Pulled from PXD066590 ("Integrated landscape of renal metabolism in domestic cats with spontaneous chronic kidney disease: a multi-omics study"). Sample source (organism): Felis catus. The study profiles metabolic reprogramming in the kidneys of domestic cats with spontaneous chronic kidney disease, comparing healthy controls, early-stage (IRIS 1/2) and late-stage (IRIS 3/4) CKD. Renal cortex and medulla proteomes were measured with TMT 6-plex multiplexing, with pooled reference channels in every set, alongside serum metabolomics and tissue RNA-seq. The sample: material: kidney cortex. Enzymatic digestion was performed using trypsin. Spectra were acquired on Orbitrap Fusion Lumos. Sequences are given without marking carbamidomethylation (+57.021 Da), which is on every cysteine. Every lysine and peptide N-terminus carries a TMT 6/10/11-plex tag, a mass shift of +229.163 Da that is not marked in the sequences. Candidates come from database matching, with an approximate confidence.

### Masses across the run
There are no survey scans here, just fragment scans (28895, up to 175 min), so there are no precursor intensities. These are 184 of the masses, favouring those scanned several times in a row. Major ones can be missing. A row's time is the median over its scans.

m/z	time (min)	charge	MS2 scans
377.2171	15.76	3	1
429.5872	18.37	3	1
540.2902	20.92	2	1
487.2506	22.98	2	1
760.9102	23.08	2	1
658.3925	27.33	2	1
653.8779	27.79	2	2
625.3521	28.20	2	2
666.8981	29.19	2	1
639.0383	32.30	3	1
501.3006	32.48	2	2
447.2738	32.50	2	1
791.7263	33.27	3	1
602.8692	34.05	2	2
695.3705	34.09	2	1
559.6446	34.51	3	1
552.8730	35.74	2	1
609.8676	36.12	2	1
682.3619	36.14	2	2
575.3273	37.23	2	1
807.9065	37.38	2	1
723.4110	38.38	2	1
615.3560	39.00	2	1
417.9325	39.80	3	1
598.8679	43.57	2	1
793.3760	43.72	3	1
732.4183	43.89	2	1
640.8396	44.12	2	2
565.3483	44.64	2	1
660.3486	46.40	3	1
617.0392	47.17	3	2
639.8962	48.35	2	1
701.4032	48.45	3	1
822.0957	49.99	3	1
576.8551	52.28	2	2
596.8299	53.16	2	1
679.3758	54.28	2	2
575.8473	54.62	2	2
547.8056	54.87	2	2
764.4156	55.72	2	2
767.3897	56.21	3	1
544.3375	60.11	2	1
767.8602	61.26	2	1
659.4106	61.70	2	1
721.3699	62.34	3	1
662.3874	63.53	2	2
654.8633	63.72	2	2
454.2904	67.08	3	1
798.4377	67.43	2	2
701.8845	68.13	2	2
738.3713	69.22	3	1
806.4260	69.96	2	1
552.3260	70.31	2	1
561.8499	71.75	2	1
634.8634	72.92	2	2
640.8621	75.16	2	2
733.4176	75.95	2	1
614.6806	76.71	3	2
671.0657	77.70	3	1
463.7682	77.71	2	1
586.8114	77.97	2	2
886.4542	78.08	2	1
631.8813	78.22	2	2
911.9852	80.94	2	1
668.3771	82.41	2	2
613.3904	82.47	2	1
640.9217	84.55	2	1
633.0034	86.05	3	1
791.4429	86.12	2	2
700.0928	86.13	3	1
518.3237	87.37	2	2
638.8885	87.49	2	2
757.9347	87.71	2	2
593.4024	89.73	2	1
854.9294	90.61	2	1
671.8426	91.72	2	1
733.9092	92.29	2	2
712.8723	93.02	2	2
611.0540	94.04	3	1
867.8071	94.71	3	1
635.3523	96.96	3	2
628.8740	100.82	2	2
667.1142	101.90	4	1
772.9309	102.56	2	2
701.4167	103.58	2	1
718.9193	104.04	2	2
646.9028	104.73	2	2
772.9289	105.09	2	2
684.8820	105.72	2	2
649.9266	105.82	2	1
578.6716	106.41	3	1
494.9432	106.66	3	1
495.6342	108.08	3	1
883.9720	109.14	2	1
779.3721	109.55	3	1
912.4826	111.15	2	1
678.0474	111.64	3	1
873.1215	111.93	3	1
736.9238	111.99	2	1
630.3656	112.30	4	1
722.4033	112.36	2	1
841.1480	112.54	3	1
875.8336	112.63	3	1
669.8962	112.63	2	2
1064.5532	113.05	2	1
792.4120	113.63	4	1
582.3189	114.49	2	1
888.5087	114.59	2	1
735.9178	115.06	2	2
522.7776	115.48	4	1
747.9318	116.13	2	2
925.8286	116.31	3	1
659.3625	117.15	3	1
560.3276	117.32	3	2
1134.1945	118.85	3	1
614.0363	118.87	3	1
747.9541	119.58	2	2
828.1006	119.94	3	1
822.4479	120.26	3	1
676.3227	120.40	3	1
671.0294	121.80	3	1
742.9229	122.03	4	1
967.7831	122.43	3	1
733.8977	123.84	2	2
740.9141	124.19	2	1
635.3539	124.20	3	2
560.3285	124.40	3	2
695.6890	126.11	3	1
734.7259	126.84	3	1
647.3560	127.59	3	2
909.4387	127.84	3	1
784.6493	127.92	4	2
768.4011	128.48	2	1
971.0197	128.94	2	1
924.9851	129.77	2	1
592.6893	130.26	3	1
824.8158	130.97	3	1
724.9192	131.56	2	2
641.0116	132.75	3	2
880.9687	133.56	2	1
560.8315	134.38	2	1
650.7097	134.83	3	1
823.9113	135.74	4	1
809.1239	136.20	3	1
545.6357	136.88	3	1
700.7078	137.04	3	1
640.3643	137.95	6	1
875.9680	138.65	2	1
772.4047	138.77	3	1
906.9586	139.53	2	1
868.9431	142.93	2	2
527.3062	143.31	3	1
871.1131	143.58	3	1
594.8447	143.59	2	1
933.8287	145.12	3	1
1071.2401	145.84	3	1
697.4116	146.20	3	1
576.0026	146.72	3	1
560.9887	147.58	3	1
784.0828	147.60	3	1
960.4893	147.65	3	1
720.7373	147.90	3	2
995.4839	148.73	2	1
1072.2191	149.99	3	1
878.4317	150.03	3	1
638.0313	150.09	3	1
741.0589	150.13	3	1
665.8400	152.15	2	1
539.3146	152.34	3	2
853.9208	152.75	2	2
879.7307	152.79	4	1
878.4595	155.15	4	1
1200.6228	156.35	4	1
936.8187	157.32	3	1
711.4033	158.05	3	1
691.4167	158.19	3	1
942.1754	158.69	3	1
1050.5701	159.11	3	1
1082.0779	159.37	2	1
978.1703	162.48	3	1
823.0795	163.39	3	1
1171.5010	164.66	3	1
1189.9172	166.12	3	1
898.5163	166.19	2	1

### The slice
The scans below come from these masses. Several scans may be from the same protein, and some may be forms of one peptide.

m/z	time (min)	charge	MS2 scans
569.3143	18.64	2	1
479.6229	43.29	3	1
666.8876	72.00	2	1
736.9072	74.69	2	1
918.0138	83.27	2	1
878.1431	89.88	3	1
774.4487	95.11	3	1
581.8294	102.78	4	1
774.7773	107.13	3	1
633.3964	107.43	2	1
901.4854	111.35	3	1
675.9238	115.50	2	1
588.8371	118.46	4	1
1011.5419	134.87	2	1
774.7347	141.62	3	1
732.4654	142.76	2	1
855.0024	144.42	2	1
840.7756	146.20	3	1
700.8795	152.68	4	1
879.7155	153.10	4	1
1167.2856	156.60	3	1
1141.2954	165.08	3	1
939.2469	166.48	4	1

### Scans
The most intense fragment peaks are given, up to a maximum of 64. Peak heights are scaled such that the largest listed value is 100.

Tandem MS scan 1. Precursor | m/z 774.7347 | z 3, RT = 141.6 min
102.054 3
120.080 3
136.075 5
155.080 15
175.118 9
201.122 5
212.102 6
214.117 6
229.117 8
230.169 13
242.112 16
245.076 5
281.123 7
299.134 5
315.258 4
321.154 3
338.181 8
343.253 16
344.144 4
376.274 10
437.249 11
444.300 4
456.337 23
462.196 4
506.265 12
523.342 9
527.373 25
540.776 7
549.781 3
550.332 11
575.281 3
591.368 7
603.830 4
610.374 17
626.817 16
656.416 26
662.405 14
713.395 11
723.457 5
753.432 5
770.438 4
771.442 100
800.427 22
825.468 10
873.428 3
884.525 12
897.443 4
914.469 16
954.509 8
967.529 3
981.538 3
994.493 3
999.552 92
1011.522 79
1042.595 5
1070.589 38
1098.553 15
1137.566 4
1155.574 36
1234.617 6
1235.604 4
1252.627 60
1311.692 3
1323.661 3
What each peak is: {"376.274": "y1 +K", "523.342": "y2 +F", "610.374": "y3 +S", "723.457": "y4 +L", "967.529": "y6 +DE", "444.300": "b2 +TL", "591.368": "b3 +F", "662.405": "b4 +A", "825.468": "b5 +Y", "954.509": "b6 +E", "1011.522": "b7 +G", "102.054": "Imm-E", "120.080": "Imm-F", "136.075": "Imm-Y", "230.169": "whole tag"}
Possible sequences: {"TLFAYEGTNEDELSFK": 0.98}
Probable second peptide in the scan: LLAEDLDAPGSPNSYIVYR, charge 3, m/z 774.74; its peaks: y1 175.118, y2 338.181, y3 437.249, b2 456.337, b3 527.373, y4 550.332, b4 656.416, y5 713.395, b5 771.442, y6 800.427, b6 884.525, y7 914.469, b7 999.552, b8 1070.589, y9 1098.553, y10 1155.574, y11 1252.627, b11 1311.692, y12 1323.661

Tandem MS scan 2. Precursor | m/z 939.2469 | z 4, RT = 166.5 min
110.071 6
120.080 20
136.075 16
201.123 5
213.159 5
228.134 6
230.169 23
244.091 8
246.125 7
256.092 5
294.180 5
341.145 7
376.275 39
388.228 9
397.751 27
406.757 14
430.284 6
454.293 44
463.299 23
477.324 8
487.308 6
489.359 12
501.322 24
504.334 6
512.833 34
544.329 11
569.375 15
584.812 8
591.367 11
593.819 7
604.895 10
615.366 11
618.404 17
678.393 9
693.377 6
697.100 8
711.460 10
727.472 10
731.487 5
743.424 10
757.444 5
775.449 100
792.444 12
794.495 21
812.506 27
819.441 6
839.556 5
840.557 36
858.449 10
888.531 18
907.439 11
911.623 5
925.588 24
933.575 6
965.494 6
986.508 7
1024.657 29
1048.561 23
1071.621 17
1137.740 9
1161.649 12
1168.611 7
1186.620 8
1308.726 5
What each peak is: {"376.275": "y1 +K", "477.324": "y2 +T", "591.367": "y3 +N", "678.393": "y4 +S", "775.449": "y5 +P", "388.228": "y5^2", "888.531": "y6 +L", "1048.561": "y7 +C", "1161.649": "y8 +L", "1308.726": "y9 +F", "430.284": "b2 +SL", "501.322": "b3 +A", "711.460": "b5 +PI", "812.506": "b6 +T", "925.588": "b7 +L", "1024.657": "b8 +V", "1137.740": "b9 +L", "757.444": "y5-H2O", "794.495": "b6-H2O", "213.159": "int(LV)", "120.080": "Imm-F", "136.075": "Imm-Y", "230.169": "whole tag"}
Possible sequences: {"SLAPITLVLAEDGTIVDDDDYFLCLPSNTK": 0.99}

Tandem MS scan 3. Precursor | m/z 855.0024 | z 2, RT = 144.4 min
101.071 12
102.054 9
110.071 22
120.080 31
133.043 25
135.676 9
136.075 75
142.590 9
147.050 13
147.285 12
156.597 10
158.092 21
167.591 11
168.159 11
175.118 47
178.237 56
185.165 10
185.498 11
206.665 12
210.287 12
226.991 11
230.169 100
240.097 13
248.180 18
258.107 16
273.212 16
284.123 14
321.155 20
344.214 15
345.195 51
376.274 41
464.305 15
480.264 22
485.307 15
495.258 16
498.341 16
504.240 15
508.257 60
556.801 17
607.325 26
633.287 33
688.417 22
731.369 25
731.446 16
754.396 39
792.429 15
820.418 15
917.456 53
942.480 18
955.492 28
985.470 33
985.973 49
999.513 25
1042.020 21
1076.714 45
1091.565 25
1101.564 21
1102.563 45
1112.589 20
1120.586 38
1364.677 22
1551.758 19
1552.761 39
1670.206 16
What each peak is: {"175.118": "y1 +R", "498.341": "y4 +PIL", "1076.714": "y10", "344.214": "b1 +N", "504.240": "b2 +C", "633.287": "b3 +E", "942.480": "b6 +PVI", "999.513": "b7 +G", "1112.589": "b8 +L", "158.092": "y1-NH3", "102.054": "Imm-E", "133.043": "Imm-C(cam)", "230.169": "whole tag"}
Possible sequences: {"NCEPVIGLVPILR": 0.99}

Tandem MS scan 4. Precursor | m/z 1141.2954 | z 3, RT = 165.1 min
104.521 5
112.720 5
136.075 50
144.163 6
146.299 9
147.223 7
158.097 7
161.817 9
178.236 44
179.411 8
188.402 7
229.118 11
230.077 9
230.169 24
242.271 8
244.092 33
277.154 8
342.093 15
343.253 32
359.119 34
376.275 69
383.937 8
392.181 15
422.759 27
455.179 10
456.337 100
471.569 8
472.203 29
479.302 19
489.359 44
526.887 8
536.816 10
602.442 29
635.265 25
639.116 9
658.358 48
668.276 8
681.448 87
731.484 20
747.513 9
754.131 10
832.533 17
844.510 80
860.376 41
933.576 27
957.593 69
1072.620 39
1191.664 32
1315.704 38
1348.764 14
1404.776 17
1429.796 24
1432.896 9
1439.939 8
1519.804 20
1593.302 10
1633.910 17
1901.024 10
What each peak is: {"376.275": "y1 +K", "489.359": "y2 +L", "602.442": "y3 +L", "731.484": "y4 +E", "832.533": "y5 +T", "933.576": "y6 +T", "1191.664": "y8 +EE", "1404.776": "y11 +GGV", "1519.804": "y12 +N[Deamidated]", "343.253": "b1 +L", "456.337": "b2 +L", "681.448": "b4 +PQ", "844.510": "b5 +Y", "957.593": "b6 +L", "1072.620": "b7 +D", "1315.704": "b9 +QD", "229.118": "int(LD)", "230.077": "int(N[Deamidated]GG)", "244.092": "int(DQ)", "277.154": "int(YL)", "359.119": "int(DQD)", "392.181": "int(YLD)", "472.203": "int(LDQD)", "136.075": "Imm-Y", "230.169": "whole tag"}
Possible sequences: {"LLPQYLDQDLYVVIN[Deamidated]GGVEETTELLK": 0.99}

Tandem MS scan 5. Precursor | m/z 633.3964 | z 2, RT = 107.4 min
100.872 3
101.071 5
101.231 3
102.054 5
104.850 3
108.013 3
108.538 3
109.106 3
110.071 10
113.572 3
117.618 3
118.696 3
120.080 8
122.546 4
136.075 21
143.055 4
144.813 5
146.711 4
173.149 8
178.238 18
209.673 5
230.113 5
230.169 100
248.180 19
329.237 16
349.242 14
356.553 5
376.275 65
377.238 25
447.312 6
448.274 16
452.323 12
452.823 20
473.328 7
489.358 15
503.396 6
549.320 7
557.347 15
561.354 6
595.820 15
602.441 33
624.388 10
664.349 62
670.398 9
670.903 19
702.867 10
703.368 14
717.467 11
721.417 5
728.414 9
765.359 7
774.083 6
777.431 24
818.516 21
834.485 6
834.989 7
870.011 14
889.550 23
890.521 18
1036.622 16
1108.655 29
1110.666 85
What each peak is: {"376.275": "y1 +K", "489.358": "y2 +I", "602.441": "y3 +I", "717.467": "y4 +D", "818.516": "y5 +T", "889.550": "y6 +A", "377.238": "b1 +F", "448.274": "b2 +A", "549.320": "b3 +T", "664.349": "b4 +D", "777.431": "b5 +I", "890.521": "b6 +I", "349.242": "a1", "624.388": "prec-H2O^2", "120.080": "Imm-F", "230.169": "whole tag"}
Possible sequences: {"FATDIIK": 0.99}

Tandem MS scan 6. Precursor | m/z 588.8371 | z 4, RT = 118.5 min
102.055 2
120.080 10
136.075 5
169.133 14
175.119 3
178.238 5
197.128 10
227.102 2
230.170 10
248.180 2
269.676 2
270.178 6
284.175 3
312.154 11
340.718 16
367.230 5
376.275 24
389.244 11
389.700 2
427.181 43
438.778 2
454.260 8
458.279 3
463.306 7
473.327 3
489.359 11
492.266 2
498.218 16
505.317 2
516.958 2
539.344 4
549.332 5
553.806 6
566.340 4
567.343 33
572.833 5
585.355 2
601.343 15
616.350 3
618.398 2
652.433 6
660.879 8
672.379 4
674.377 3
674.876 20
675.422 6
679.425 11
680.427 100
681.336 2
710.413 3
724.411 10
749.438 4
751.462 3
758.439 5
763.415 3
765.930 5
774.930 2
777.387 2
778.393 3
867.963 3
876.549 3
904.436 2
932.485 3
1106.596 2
What each peak is: {"376.275": "y1 +K", "489.359": "y2 +L", "618.398": "y3 +E", "675.422": "y4 +G", "458.279": "b2 +ID", "672.379": "b4 +VD", "572.833": "b6^2 +KD", "601.343": "b7^2 +G", "674.876": "b8^2 +F", "724.411": "b9^2 +V", "774.930": "b10^2 +T", "867.963": "b12^2 +EG", "932.485": "b13^2 +E", "765.930": "b10-H2O^2", "102.055": "Imm-E", "120.080": "Imm-F", "230.170": "whole tag"}
Possible sequences: {"IDVDKDGFVTEGELK": 0.99}

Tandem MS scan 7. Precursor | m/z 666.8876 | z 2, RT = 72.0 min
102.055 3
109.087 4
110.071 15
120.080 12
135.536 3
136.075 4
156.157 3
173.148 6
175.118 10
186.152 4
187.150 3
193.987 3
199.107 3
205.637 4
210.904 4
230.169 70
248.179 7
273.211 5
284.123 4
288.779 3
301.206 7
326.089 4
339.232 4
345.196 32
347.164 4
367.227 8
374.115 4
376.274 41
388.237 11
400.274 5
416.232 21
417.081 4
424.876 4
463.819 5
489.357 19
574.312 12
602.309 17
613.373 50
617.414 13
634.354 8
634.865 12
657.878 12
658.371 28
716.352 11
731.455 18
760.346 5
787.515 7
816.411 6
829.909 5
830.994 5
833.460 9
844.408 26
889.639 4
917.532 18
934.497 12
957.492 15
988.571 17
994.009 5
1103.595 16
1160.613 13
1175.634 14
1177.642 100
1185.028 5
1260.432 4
What each peak is: {"376.274": "y1 +K", "489.357": "y2 +L", "617.414": "y3 +Q", "731.455": "y4 +N", "917.532": "y5 +W", "988.571": "y6 +A", "345.196": "b1 +D", "416.232": "b2 +A", "602.309": "b3 +W", "716.352": "b4 +N", "844.408": "b5 +Q", "957.492": "b6 +L", "388.237": "a2", "574.312": "a3", "816.411": "a5", "657.878": "prec-H2O^2", "658.371": "prec-NH3^2", "230.169": "whole tag"}
Possible sequences: {"DAWNQLK": 0.99}

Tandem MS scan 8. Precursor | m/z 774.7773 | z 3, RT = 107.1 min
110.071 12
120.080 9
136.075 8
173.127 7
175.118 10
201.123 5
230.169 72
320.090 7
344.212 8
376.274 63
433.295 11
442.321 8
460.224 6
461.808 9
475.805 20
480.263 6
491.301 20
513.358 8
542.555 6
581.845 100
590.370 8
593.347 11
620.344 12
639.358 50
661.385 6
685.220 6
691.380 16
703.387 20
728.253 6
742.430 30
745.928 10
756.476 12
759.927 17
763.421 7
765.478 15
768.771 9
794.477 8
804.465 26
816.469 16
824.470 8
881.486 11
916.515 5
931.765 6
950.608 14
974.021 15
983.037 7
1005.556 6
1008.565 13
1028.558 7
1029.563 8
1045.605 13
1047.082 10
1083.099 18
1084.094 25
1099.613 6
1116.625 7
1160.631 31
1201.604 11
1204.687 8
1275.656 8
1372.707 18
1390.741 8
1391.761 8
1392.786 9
What each peak is: {"376.274": "y1 +K", "491.301": "y2 +D", "620.344": "y3 +E", "691.380": "y4 +A", "804.465": "y5 +L", "1045.605": "y7 +QI", "1160.631": "y8 +D", "1275.656": "y9 +N[Deamidated]", "1372.707": "y10 +P", "480.263": "b2 +YS", "593.347": "b3 +L", "950.608": "b4 +K", "475.805": "b4^2", "581.845": "b6^2 +PN[Deamidated]", "639.358": "b7^2 +D", "703.387": "b8^2 +Q", "759.927": "b9^2 +I", "816.469": "b10^2 +L", "916.515": "b12^2 +AE", "974.021": "b13^2 +D", "768.771": "prec-H2O^3", "173.127": "int(SL-CO)", "201.123": "int(SL)", "136.075": "Imm-Y", "230.169": "whole tag"}
Possible sequences: {"YSLKPN[Deamidated]DQILAEDK": 0.99}

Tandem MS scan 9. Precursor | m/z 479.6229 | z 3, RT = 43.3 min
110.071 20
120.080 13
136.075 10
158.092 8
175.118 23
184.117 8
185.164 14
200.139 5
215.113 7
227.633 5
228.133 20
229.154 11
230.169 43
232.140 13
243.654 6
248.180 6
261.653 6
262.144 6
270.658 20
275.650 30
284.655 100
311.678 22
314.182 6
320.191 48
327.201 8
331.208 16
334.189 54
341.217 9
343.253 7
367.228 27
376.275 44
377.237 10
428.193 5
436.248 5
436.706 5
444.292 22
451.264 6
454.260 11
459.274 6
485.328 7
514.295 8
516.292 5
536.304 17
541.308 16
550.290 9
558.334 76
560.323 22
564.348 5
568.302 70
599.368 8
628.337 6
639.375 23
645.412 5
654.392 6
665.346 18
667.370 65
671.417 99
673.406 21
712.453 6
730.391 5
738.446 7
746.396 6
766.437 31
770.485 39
What each peak is: {"175.118": "y1 +R", "232.140": "y2 +G", "331.208": "y3 +V", "444.292": "y4 +L", "558.334": "y5 +N", "671.417": "y6 +I", "770.485": "y7 +V", "367.228": "b1 +H", "184.117": "b1^2", "454.260": "b2 +S", "227.633": "b2^2", "568.302": "b3 +N", "284.655": "b3^2", "667.370": "b4 +V", "334.189": "b4^2", "766.437": "b5 +V", "158.092": "y1-NH3", "215.113": "y2-NH3", "314.182": "y3-NH3", "541.308": "y5-NH3", "654.392": "y6-NH3", "377.237": "y7-NH3^2", "436.248": "b2-H2O", "550.290": "b3-H2O", "275.650": "b3-H2O^2", "639.375": "a4", "738.446": "a5", "200.139": "int(IN-CO)", "228.133": "int(IN)", "327.201": "int(VIN)", "341.217": "int(INL)", "110.071": "Imm-H", "230.169": "whole tag"}
Possible sequences: {"HSNVVINLVGR": 0.99}

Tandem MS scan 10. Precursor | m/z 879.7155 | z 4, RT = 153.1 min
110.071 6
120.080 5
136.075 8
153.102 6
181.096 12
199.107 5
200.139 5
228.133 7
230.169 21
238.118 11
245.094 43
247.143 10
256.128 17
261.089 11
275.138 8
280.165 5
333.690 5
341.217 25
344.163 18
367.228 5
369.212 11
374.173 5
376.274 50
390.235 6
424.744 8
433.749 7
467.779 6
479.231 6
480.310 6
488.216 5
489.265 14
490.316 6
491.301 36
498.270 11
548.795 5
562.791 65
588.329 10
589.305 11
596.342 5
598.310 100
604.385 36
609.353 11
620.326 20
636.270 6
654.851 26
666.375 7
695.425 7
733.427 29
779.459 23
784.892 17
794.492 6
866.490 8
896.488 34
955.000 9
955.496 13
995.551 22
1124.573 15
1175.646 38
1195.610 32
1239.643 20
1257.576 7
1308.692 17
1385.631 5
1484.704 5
What each peak is: {"376.274": "y1 +K", "491.301": "y2 +D", "604.385": "y3 +L", "733.427": "y4 +E", "896.488": "y5 +Y", "1239.643": "y8 +PM[Oxidation]V", "620.326": "y8^2", "367.228": "b1 +H", "480.310": "b2 +L", "609.353": "b3 +E", "666.375": "b4 +G", "333.690": "b4^2", "779.459": "b5 +L", "390.235": "b5^2", "866.490": "b6 +S", "433.749": "b6^2", "498.270": "b7^2 +E", "1124.573": "b8 +E", "562.791": "b8^2", "1195.610": "b9 +A", "598.310": "b9^2", "1308.692": "b10 +I", "654.851": "b10^2", "784.892": "b12^2 +ME", "955.000": "b15^2 +LNL", "1175.646": "y8-CH4SO", "588.329": "y8-CH4SO^2", "424.744": "b6-H2O^2", "489.265": "b7-H2O^2", "589.305": "b9-H2O^2", "181.096": "int(PT-H2O)", "199.107": "int(PT)", "200.139": "int(LN-CO)", "228.133": "int(LN)", "238.118": "int(PTG-H2O)", "245.094": "int(PM[Oxidation])", "256.128": "int(PTG)", "261.089": "int(ME)", "341.217": "int(LNL)", "344.163": "int(PM[Oxidation]V)", "369.212": "int(LPTG)", "374.173": "int(IME)", "488.216": "int(MELN)", "636.270": "int(PM[Oxidation]VYE)", "110.071": "Imm-H", "136.075": "Imm-Y", "230.169": "whole tag", "955.496": "b15^2 M+1"}
Possible sequences: {"HLEGLSEEAIMELNLPTGIPM[Oxidation]VYELDK": 0.99}

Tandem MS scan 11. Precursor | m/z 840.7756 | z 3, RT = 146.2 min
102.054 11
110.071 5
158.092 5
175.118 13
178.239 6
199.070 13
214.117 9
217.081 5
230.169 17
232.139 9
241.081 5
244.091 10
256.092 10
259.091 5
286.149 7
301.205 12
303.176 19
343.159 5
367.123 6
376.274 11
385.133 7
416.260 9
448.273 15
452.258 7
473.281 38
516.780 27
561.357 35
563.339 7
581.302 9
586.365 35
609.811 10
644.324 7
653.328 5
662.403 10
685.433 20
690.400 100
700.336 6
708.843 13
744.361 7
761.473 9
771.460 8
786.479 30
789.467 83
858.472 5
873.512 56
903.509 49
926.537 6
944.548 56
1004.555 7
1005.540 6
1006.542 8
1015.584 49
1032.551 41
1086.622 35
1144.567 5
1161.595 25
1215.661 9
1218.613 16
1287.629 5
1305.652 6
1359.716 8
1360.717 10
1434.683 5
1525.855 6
What each peak is: {"175.118": "y1 +R", "232.139": "y2 +G", "303.176": "y3 +A", "1032.551": "y11", "516.780": "y11^2", "1218.613": "y13 +DA", "609.811": "y13^2", "158.092": "y1-NH3", "286.149": "y3-NH3", "858.472": "b6-NH3", "102.054": "Imm-E", "230.169": "whole tag"}
Possible sequences: {"M[Oxidation]GRTLAAEAGPDAAGTSSLGRAGR selected as M+2": 0.60, "another sequence or form": 0.40}

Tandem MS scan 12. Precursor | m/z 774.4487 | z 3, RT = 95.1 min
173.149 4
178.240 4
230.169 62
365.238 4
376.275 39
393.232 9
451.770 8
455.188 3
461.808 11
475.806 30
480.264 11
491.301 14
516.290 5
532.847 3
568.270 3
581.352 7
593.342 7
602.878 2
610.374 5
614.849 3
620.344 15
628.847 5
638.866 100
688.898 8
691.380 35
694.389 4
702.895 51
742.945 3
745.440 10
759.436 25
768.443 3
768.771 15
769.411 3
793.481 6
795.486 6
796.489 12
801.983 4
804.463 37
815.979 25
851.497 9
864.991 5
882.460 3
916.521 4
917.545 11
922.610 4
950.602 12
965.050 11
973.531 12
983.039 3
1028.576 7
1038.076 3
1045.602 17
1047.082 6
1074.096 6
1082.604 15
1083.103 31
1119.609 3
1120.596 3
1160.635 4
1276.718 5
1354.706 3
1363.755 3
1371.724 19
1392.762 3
Relative to scan 8, this peptide measures about 0.99 Da lighter. Shared peaks include scan 8's b4^2, y1, y2, y3, y4, y5, y7 and y8. Shifted by that mass, divided by the ion's charge: that scan's b6^2 to 581.352, b7^2 to 638.866, b8^2 to 702.895, b9^2 to 759.436, b10^2 to 815.979.
What each peak is: {"376.275": "y1 +K", "491.301": "y2 +D", "620.344": "y3 +E", "691.380": "y4 +A", "804.463": "y5 +L", "917.545": "y6 +I", "1045.602": "y7 +Q", "1160.635": "y8 +D", "1371.724": "y10 +PN", "864.991": "y11^2 +K", "965.050": "y13^2 +SL", "393.232": "b1 +Y", "480.264": "b2 +S", "593.342": "b3 +L", "950.602": "b4 +K", "475.806": "b4^2", "581.352": "b6^2 +PN", "1276.718": "b7 +D", "638.866": "b7^2", "702.895": "b8^2 +Q", "759.436": "b9^2 +I", "815.979": "b10^2 +L", "851.497": "b11^2 +A", "973.531": "b13^2 +ED", "1028.576": "y7-NH3", "1354.706": "y10-NH3", "365.238": "a1", "922.610": "a4", "768.443": "prec-H2O^3", "768.771": "prec-NH3^3", "455.188": "int(PNDQ)", "568.270": "int(PNDQI)", "230.169": "whole tag"}
Possible sequences: {"YSLKPNDQILAEDK": 0.99}

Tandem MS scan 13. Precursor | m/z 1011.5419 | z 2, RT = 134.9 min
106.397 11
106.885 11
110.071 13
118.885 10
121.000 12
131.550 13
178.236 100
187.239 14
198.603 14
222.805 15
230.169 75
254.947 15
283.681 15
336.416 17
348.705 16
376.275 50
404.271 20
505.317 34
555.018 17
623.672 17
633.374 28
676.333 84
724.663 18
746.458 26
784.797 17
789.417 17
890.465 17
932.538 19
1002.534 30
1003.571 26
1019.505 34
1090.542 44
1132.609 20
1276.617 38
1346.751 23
What each peak is: {"376.275": "y1 +K", "505.317": "y2 +E", "633.374": "y3 +Q", "746.458": "y4 +L", "932.538": "y5 +W", "1003.571": "y6 +A", "1132.609": "y7 +E", "1346.751": "y9 +LT", "676.333": "b4", "789.417": "b5 +L", "890.465": "b6 +T", "1019.505": "b7 +E", "1090.542": "b8 +A", "1276.617": "b9 +W", "404.271": "a2", "1002.534": "prec-H2O^2", "230.169": "whole tag"}
Possible sequences: {"TTEDLTEAWLQEK": 0.99}

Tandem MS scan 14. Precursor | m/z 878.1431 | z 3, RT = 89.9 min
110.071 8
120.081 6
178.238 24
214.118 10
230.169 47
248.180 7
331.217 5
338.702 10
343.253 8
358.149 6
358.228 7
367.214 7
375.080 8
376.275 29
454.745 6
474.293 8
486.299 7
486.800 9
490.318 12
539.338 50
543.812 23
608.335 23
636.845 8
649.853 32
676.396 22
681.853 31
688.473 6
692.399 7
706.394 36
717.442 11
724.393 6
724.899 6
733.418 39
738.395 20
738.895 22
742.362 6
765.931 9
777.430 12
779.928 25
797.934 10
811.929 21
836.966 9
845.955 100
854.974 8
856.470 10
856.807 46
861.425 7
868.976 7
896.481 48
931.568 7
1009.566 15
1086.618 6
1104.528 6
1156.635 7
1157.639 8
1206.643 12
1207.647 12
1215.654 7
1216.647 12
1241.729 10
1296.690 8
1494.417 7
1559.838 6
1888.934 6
What each peak is: {"376.275": "y1 +K", "539.338": "y2 +Y", "676.396": "y3 +H", "338.702": "y3^2", "733.418": "y4 +G", "367.214": "y4^2", "896.481": "y5 +Y", "1009.566": "y6 +I", "1156.635": "y7 +F", "331.217": "b1 +T", "688.473": "b2 +K", "486.299": "b5^2 +PAD", "1086.618": "b6 +D", "543.812": "b6^2", "1215.654": "b7 +E", "608.335": "b7^2", "681.853": "b8^2 +M[Oxidation]", "738.395": "b9^2 +L", "811.929": "b10^2 +F", "856.470": "prec-CH4SO^3", "358.149": "int(YGH)", "110.071": "Imm-H", "120.081": "Imm-F", "230.169": "whole tag", "486.800": "b5^2 M+1", "738.895": "b9^2 M+1", "856.807": "prec-CH4SO^3 M+1", "1157.639": "y7 M+1", "1216.647": "b7 M+1"}
Possible sequences: {"TKPADDEM[Oxidation]LFIYGHYK selected as M+1": 0.99}

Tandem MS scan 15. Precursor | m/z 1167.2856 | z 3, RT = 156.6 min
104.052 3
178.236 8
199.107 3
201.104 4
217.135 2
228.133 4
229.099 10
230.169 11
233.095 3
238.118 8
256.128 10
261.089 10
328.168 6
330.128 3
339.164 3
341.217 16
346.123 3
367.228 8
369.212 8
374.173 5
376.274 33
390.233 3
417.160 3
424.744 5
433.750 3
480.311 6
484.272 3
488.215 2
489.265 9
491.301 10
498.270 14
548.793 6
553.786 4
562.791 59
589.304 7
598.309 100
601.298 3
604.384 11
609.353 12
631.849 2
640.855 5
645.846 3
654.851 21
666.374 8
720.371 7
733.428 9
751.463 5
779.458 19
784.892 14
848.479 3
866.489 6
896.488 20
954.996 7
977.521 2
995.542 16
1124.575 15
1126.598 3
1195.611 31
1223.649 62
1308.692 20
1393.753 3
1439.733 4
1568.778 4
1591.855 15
Against scan 10, the neutral mass is about 16.00 Da lighter. The peaks in common include scan 10's b10^2, b12^2, b15^2, y1, y2, y3, y4 and y5. Moved by the same mass: scan 10's y8 to 1223.649.
What each peak is: {"376.274": "y1 +K", "491.301": "y2 +D", "604.384": "y3 +L", "733.428": "y4 +E", "896.488": "y5 +Y", "1126.598": "y7 +MV", "1223.649": "y8 +P", "1393.753": "y10 +GI", "1591.855": "y12 +PT", "367.228": "b1 +H", "480.311": "b2 +L", "609.353": "b3 +E", "666.374": "b4 +G", "779.458": "b5 +L", "390.233": "b5^2", "866.489": "b6 +S", "433.750": "b6^2", "498.270": "b7^2 +E", "1124.575": "b8 +E", "562.791": "b8^2", "1195.611": "b9 +A", "598.309": "b9^2", "1308.692": "b10 +I", "654.851": "b10^2", "1439.733": "b11 +M", "720.371": "b11^2", "1568.778": "b12 +E", "784.892": "b12^2", "954.996": "b15^2 +LNL", "848.479": "b6-H2O", "424.744": "b6-H2O^2", "977.521": "b7-H2O", "489.265": "b7-H2O^2", "553.786": "b8-H2O^2", "589.304": "b9-H2O^2", "645.846": "b10-H2O^2", "751.463": "a5", "199.107": "int(PT)", "201.104": "int(PM-CO)", "228.133": "int(LN)", "229.099": "int(PM)", "233.095": "int(ME-CO)", "238.118": "int(PTG-H2O)", "256.128": "int(PTG)", "261.089": "int(ME)", "328.168": "int(PMV)", "330.128": "int(EEA)", "341.217": "int(LNL)", "346.123": "int(SEE)", "369.212": "int(LPTG)", "374.173": "int(IME)", "417.160": "int(SEEA)", "488.215": "int(MELN)", "104.052": "Imm-M", "230.169": "whole tag"}
Possible sequences: {"HLEGLSEEAIMELNLPTGIPMVYELDK": 0.98}

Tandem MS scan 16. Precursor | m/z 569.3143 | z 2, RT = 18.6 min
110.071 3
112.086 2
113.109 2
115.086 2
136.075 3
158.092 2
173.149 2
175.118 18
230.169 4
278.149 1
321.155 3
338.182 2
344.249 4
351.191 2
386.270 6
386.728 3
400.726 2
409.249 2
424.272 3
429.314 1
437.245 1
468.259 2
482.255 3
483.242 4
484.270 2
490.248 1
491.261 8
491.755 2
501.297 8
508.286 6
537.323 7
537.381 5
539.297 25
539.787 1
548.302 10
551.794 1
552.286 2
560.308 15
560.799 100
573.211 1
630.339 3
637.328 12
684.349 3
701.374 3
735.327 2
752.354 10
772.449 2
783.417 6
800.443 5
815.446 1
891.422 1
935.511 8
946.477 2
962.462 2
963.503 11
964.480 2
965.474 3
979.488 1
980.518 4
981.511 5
What each peak is: {"175.118": "y1 +R", "338.182": "y2 +Y", "437.245": "y3 +V", "508.286": "y4 +A", "637.328": "y5 +E", "752.354": "y6 +D", "386.270": "b1 +R", "501.297": "b2 +D", "630.339": "b3 +E", "701.374": "b4 +A", "351.191": "b4^2", "800.443": "b5 +V", "400.726": "b5^2", "963.503": "b6 +Y", "482.255": "b6^2", "158.092": "y1-NH3", "321.155": "y2-NH3", "491.261": "y4-NH3", "735.327": "y6-NH3", "484.270": "b2-NH3", "684.349": "b4-NH3", "783.417": "b5-NH3", "946.477": "b6-NH3", "772.449": "a5", "935.511": "a6", "560.308": "prec-H2O^2", "560.799": "prec-NH3^2", "112.086": "Imm-R-NH3", "136.075": "Imm-Y", "230.169": "whole tag"}
Possible sequences: {"RDEAVYR": 0.99}

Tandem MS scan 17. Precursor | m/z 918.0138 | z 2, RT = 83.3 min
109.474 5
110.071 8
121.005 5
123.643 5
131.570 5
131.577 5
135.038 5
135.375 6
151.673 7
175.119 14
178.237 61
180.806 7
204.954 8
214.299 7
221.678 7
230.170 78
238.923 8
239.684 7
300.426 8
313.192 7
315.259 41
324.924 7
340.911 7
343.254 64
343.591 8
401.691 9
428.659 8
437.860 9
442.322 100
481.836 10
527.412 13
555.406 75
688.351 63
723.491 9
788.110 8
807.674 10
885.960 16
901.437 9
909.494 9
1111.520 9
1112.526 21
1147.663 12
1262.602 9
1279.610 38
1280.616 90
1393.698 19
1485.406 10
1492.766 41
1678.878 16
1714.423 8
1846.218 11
What each peak is: {"175.119": "y1 +R", "688.351": "y6", "1111.520": "y10", "1279.610": "y12 +PA", "343.254": "b1 +I", "442.322": "b2 +V", "555.406": "b3 +L", "723.491": "b5 +PA", "315.259": "a1", "527.412": "a3", "110.071": "Imm-H", "230.170": "whole tag", "1112.526": "y10 M+1", "1280.616": "y12 M+1"}
Possible sequences: {"IVLPAPNPDHVGGYR selected as M+1": 0.90}

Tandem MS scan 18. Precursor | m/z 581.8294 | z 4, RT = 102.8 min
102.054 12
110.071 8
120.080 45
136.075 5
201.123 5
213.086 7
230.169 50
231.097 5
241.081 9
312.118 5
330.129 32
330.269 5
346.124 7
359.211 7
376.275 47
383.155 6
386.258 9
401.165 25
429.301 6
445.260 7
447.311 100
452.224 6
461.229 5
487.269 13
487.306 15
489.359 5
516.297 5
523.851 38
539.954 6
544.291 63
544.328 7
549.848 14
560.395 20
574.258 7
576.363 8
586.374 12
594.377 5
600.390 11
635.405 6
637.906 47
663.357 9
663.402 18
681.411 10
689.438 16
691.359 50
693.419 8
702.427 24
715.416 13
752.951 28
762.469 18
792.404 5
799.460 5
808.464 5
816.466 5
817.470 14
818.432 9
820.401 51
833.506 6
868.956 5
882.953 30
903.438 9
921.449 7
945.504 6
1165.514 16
What each peak is: {"376.275": "y1 +K", "447.311": "y2 +A", "560.395": "y3 +I", "689.438": "y4 +E", "523.851": "y5^2 +K", "637.906": "y7^2 +DI", "702.427": "y8^2 +E", "752.951": "y9^2 +T", "817.470": "y10^2 +E", "359.211": "b1 +E", "487.269": "b2 +Q", "544.291": "b3 +G", "691.359": "b4 +F", "820.401": "b5 +E", "921.449": "b6 +T", "1165.514": "b8 +ED", "818.432": "b10^2 +IK", "882.953": "b11^2 +E", "429.301": "y2-H2O", "693.419": "y8-H2O^2", "808.464": "y10-H2O^2", "903.438": "b6-H2O", "516.297": "a3", "663.357": "a4", "792.404": "a5", "213.086": "int(ET-H2O)", "231.097": "int(ET)", "346.124": "int(TED)", "487.306": "int(KE)", "586.374": "int(DIK)", "600.390": "int(IKE)", "715.416": "int(EDIK)", "102.054": "Imm-E", "120.080": "Imm-F", "230.169": "whole tag"}
Possible sequences: {"EQGFETEDIKEIAK": 0.99}

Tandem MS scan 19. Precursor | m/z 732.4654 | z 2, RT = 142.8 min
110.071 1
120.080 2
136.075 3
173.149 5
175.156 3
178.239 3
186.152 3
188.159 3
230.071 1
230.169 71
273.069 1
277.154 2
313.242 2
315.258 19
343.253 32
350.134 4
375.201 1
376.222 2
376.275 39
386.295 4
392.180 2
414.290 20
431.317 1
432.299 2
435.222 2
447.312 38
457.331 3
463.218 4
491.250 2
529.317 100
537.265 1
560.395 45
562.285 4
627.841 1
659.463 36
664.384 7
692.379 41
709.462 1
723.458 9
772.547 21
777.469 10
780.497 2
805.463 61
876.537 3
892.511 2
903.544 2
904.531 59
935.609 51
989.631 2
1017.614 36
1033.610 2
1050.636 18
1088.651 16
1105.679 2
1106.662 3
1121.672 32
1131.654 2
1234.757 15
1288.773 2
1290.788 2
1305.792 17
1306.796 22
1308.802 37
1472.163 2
What each peak is: {"376.275": "y1 +K", "447.312": "y2 +A", "560.395": "y3 +L", "659.463": "y4 +V", "772.547": "y5 +L", "935.609": "y6 +Y", "1050.636": "y7 +D", "1121.672": "y8 +A", "343.253": "b1 +L", "414.290": "b2 +A", "529.317": "b3 +D", "692.379": "b4 +Y", "805.463": "b5 +L", "904.531": "b6 +V", "1017.614": "b7 +L", "1088.651": "b8 +A", "1033.610": "y7-NH3", "315.258": "a1", "386.295": "a2", "664.384": "a4", "777.469": "a5", "876.537": "a6", "989.631": "a7", "723.458": "prec-H2O^2", "277.154": "int(YL)", "350.134": "int(ADY)", "376.222": "int(YLV)", "392.180": "int(DYL)", "463.218": "int(ADYL)", "491.250": "int(DYLV)", "136.075": "Imm-Y", "230.169": "whole tag"}
Possible sequences: {"LADYLVLAK": 0.99}

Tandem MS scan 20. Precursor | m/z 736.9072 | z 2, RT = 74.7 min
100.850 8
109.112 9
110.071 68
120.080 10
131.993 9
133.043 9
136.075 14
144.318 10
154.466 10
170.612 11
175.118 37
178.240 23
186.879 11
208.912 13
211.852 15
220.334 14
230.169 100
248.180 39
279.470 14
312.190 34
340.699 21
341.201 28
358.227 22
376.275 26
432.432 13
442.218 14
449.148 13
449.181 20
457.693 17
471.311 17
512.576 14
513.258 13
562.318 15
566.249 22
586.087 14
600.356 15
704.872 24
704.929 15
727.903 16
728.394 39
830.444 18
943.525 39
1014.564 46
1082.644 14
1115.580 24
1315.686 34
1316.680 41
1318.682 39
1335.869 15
What each peak is: {"175.118": "y1 +R", "1115.580": "y9", "358.227": "b1 +Q", "471.311": "b2 +I", "600.356": "b3 +E", "830.444": "b5 +ET", "943.525": "b6 +L", "1014.564": "b7 +A", "442.218": "y3-NH3", "513.258": "y4-NH3", "727.903": "prec-H2O^2", "728.394": "prec-NH3^2", "110.071": "Imm-H", "120.080": "Imm-F", "230.169": "whole tag"}
Possible sequences: {"QIEETLAHFR": 0.99}

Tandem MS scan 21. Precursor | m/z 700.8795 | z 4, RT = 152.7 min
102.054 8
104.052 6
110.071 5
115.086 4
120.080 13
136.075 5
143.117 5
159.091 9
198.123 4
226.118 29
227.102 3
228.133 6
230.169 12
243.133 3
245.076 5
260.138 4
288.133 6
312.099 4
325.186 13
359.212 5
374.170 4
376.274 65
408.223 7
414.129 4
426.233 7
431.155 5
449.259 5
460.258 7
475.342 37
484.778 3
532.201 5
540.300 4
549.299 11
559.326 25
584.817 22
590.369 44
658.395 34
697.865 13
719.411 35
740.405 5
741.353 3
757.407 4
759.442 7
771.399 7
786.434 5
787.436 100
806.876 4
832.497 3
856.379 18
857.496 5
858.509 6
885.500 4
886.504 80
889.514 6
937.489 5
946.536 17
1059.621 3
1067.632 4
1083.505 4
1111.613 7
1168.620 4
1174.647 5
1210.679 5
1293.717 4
What each peak is: {"376.274": "y1 +K", "475.342": "y2 +V", "590.369": "y3 +D", "719.411": "y4 +E", "832.497": "y5 +L", "889.514": "y6 +G", "946.536": "y7 +G", "1059.621": "y8 +I", "1174.647": "y9 +D", "359.212": "b1 +E", "460.258": "b2 +T", "559.326": "b3 +V", "658.395": "b4 +V", "787.436": "b5 +E", "886.504": "b6 +V", "1111.613": "b8 +PQ", "1210.679": "b9 +V", "1293.717": "b10-H2O", "759.442": "a5", "858.509": "a6", "198.123": "int(PQ-CO)", "226.118": "int(PQ)", "228.133": "int(QV)", "243.133": "int(LE)", "245.076": "int(ED)", "260.138": "int(TW-CO)", "288.133": "int(TW)", "325.186": "int(VPQ)", "426.233": "int(PQVT)", "431.155": "int(WED)", "532.201": "int(TWED)", "741.353": "int(PQVTWE)", "102.054": "Imm-E", "159.091": "Imm-W", "230.169": "whole tag"}
Possible sequences: {"ETVVEVPQVTWEDIGGLEDVK": 0.99}

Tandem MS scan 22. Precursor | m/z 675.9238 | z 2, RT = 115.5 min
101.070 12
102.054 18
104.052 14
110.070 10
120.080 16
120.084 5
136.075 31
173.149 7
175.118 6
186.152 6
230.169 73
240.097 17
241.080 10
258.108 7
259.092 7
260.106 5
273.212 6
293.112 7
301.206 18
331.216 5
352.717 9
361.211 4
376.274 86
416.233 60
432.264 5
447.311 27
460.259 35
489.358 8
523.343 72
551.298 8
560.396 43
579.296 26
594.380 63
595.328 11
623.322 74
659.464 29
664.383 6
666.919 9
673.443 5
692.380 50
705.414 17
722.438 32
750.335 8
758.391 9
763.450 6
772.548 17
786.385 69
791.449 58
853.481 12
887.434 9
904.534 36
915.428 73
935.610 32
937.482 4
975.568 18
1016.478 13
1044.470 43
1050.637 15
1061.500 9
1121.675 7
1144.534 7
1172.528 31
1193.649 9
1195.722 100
Relative to scan 19, the neutral mass is about 113.08 Da lighter. The peaks in common include that scan's y1, y2, y3, y4, y5, y6 and y7. Moved by the same mass: that scan's b2 to 301.206 (b1 here), b3 to 416.233 (b2 here), b4 to 579.296 (b3 here), b5 to 692.380 (b4 here), b6 to 791.449 (b5 here).
What each peak is: {"376.274": "y1 +K", "447.311": "y2 +A", "560.396": "y3 +L", "659.464": "y4 +V", "772.548": "y5 +L", "935.610": "y6 +Y", "1050.637": "y7 +D", "301.206": "b1 +A", "416.233": "b2 +D", "579.296": "b3 +Y", "692.380": "b4 +L", "791.449": "b5 +V", "904.534": "b6 +L", "975.568": "b7 +A", "273.212": "a1", "551.298": "a3", "664.383": "a4", "763.450": "a5", "666.919": "prec-H2O^2", "136.075": "Imm-Y", "230.169": "whole tag"}
Possible sequences: {"ADYLVLAK": 0.99}

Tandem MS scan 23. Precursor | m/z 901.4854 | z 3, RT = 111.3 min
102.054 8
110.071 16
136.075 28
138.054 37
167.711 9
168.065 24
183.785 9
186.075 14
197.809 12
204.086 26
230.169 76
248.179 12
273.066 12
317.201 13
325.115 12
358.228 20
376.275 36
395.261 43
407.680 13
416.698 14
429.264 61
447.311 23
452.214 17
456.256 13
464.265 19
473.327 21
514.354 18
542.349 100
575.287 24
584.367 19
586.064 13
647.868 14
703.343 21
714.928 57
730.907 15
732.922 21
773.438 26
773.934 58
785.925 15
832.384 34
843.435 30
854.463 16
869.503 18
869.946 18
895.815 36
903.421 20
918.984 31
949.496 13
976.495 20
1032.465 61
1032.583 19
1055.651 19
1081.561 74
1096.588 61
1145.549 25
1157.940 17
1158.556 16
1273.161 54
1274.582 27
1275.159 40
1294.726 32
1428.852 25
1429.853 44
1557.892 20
What each peak is: {"376.275": "y1 +K", "473.327": "y2 +P", "1055.651": "y7", "1428.852": "y10 +PLY", "714.928": "y10^2", "1557.892": "y11 +E", "317.201": "b1 +S", "575.287": "b3 +EE", "703.343": "b4 +Q", "832.384": "b5 +E", "903.421": "b6 +A", "1032.465": "b7 +E", "1145.549": "b8 +L", "1274.582": "b9 +E", "895.815": "prec-NH3^3", "102.054": "Imm-E", "136.075": "Imm-Y", "230.169": "whole tag"}
Possible sequences: {"SEEQEAELEPLYAQINRPK": 0.99}

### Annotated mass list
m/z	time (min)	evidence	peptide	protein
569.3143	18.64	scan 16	RDEAVYR	ACSBG1
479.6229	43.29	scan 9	HSNVVINLVGR	NDUFA9
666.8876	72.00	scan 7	DAWNQLK	REEP5
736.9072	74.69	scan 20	QIEETLAHFR	HK1
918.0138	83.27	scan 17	IVLPAPNPDHVGGYR selected as M+1	SLC25A13
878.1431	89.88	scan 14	TKPADDEM[Oxidation]LFIYGHYK selected as M+1	REEP5
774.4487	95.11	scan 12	YSLKPNDQILAEDK	ADK
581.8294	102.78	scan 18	EQGFETEDIKEIAK	ADK
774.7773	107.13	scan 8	YSLKPN[Deamidated]DQILAEDK	ADK
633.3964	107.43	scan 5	FATDIIK	PPA1
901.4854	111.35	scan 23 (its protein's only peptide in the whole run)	SEEQEAELEPLYAQINRPK	DAB1 (rests on one peptide)
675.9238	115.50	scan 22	ADYLVLAK	ACSBG1
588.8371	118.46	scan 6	IDVDKDGFVTEGELK	a variant or close relative of CALU
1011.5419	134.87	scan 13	TTEDLTEAWLQEK	POLR2E
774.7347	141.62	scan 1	TLFAYEGTNEDELSFK	CD2AP
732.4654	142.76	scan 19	LADYLVLAK	ACSBG1
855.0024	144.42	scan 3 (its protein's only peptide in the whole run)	NCEPVIGLVPILR	PTGES2 (rests on one peptide)
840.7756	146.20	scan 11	M[Oxidation]GRTLAAEAGPDAAGTSSLGRAGR selected as M+2 (uncertain)	GMPS, if the peptide is right
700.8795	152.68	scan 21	ETVVEVPQVTWEDIGGLEDVK	VCP
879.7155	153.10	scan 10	HLEGLSEEAIMELNLPTGIPM[Oxidation]VYELDK	PGAM1
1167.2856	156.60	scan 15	HLEGLSEEAIMELNLPTGIPMVYELDK	PGAM1
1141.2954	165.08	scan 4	LLPQYLDQDLYVVIN[Deamidated]GGVEETTELLK	ALDH3A2
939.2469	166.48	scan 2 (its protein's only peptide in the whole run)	SLAPITLVLAEDGTIVDDDDYFLCLPSNTK	DFFA (rests on one peptide)

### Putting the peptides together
- Scans 7 and 14: 2 peptides of Acyl-CoA-binding protein (REEP5, A0ABI7WN12). These scans cover residues 108-123 and 147-153 of its 177 residues.
- Scans 8, 12 and 18: 2 peptides of Adenosine kinase (ADK, A0ABI8A0C3). These scans cover residues 77-90 and 279-292 of its 391 residues.
- Scans 16, 19 and 22: 3 peptides of Long-chain-fatty-acid--CoA ligase ACSBG1 (ACSBG1, A0ABI7Z3X1). These scans cover residues 495-503 and 721-727 of its 792 residues.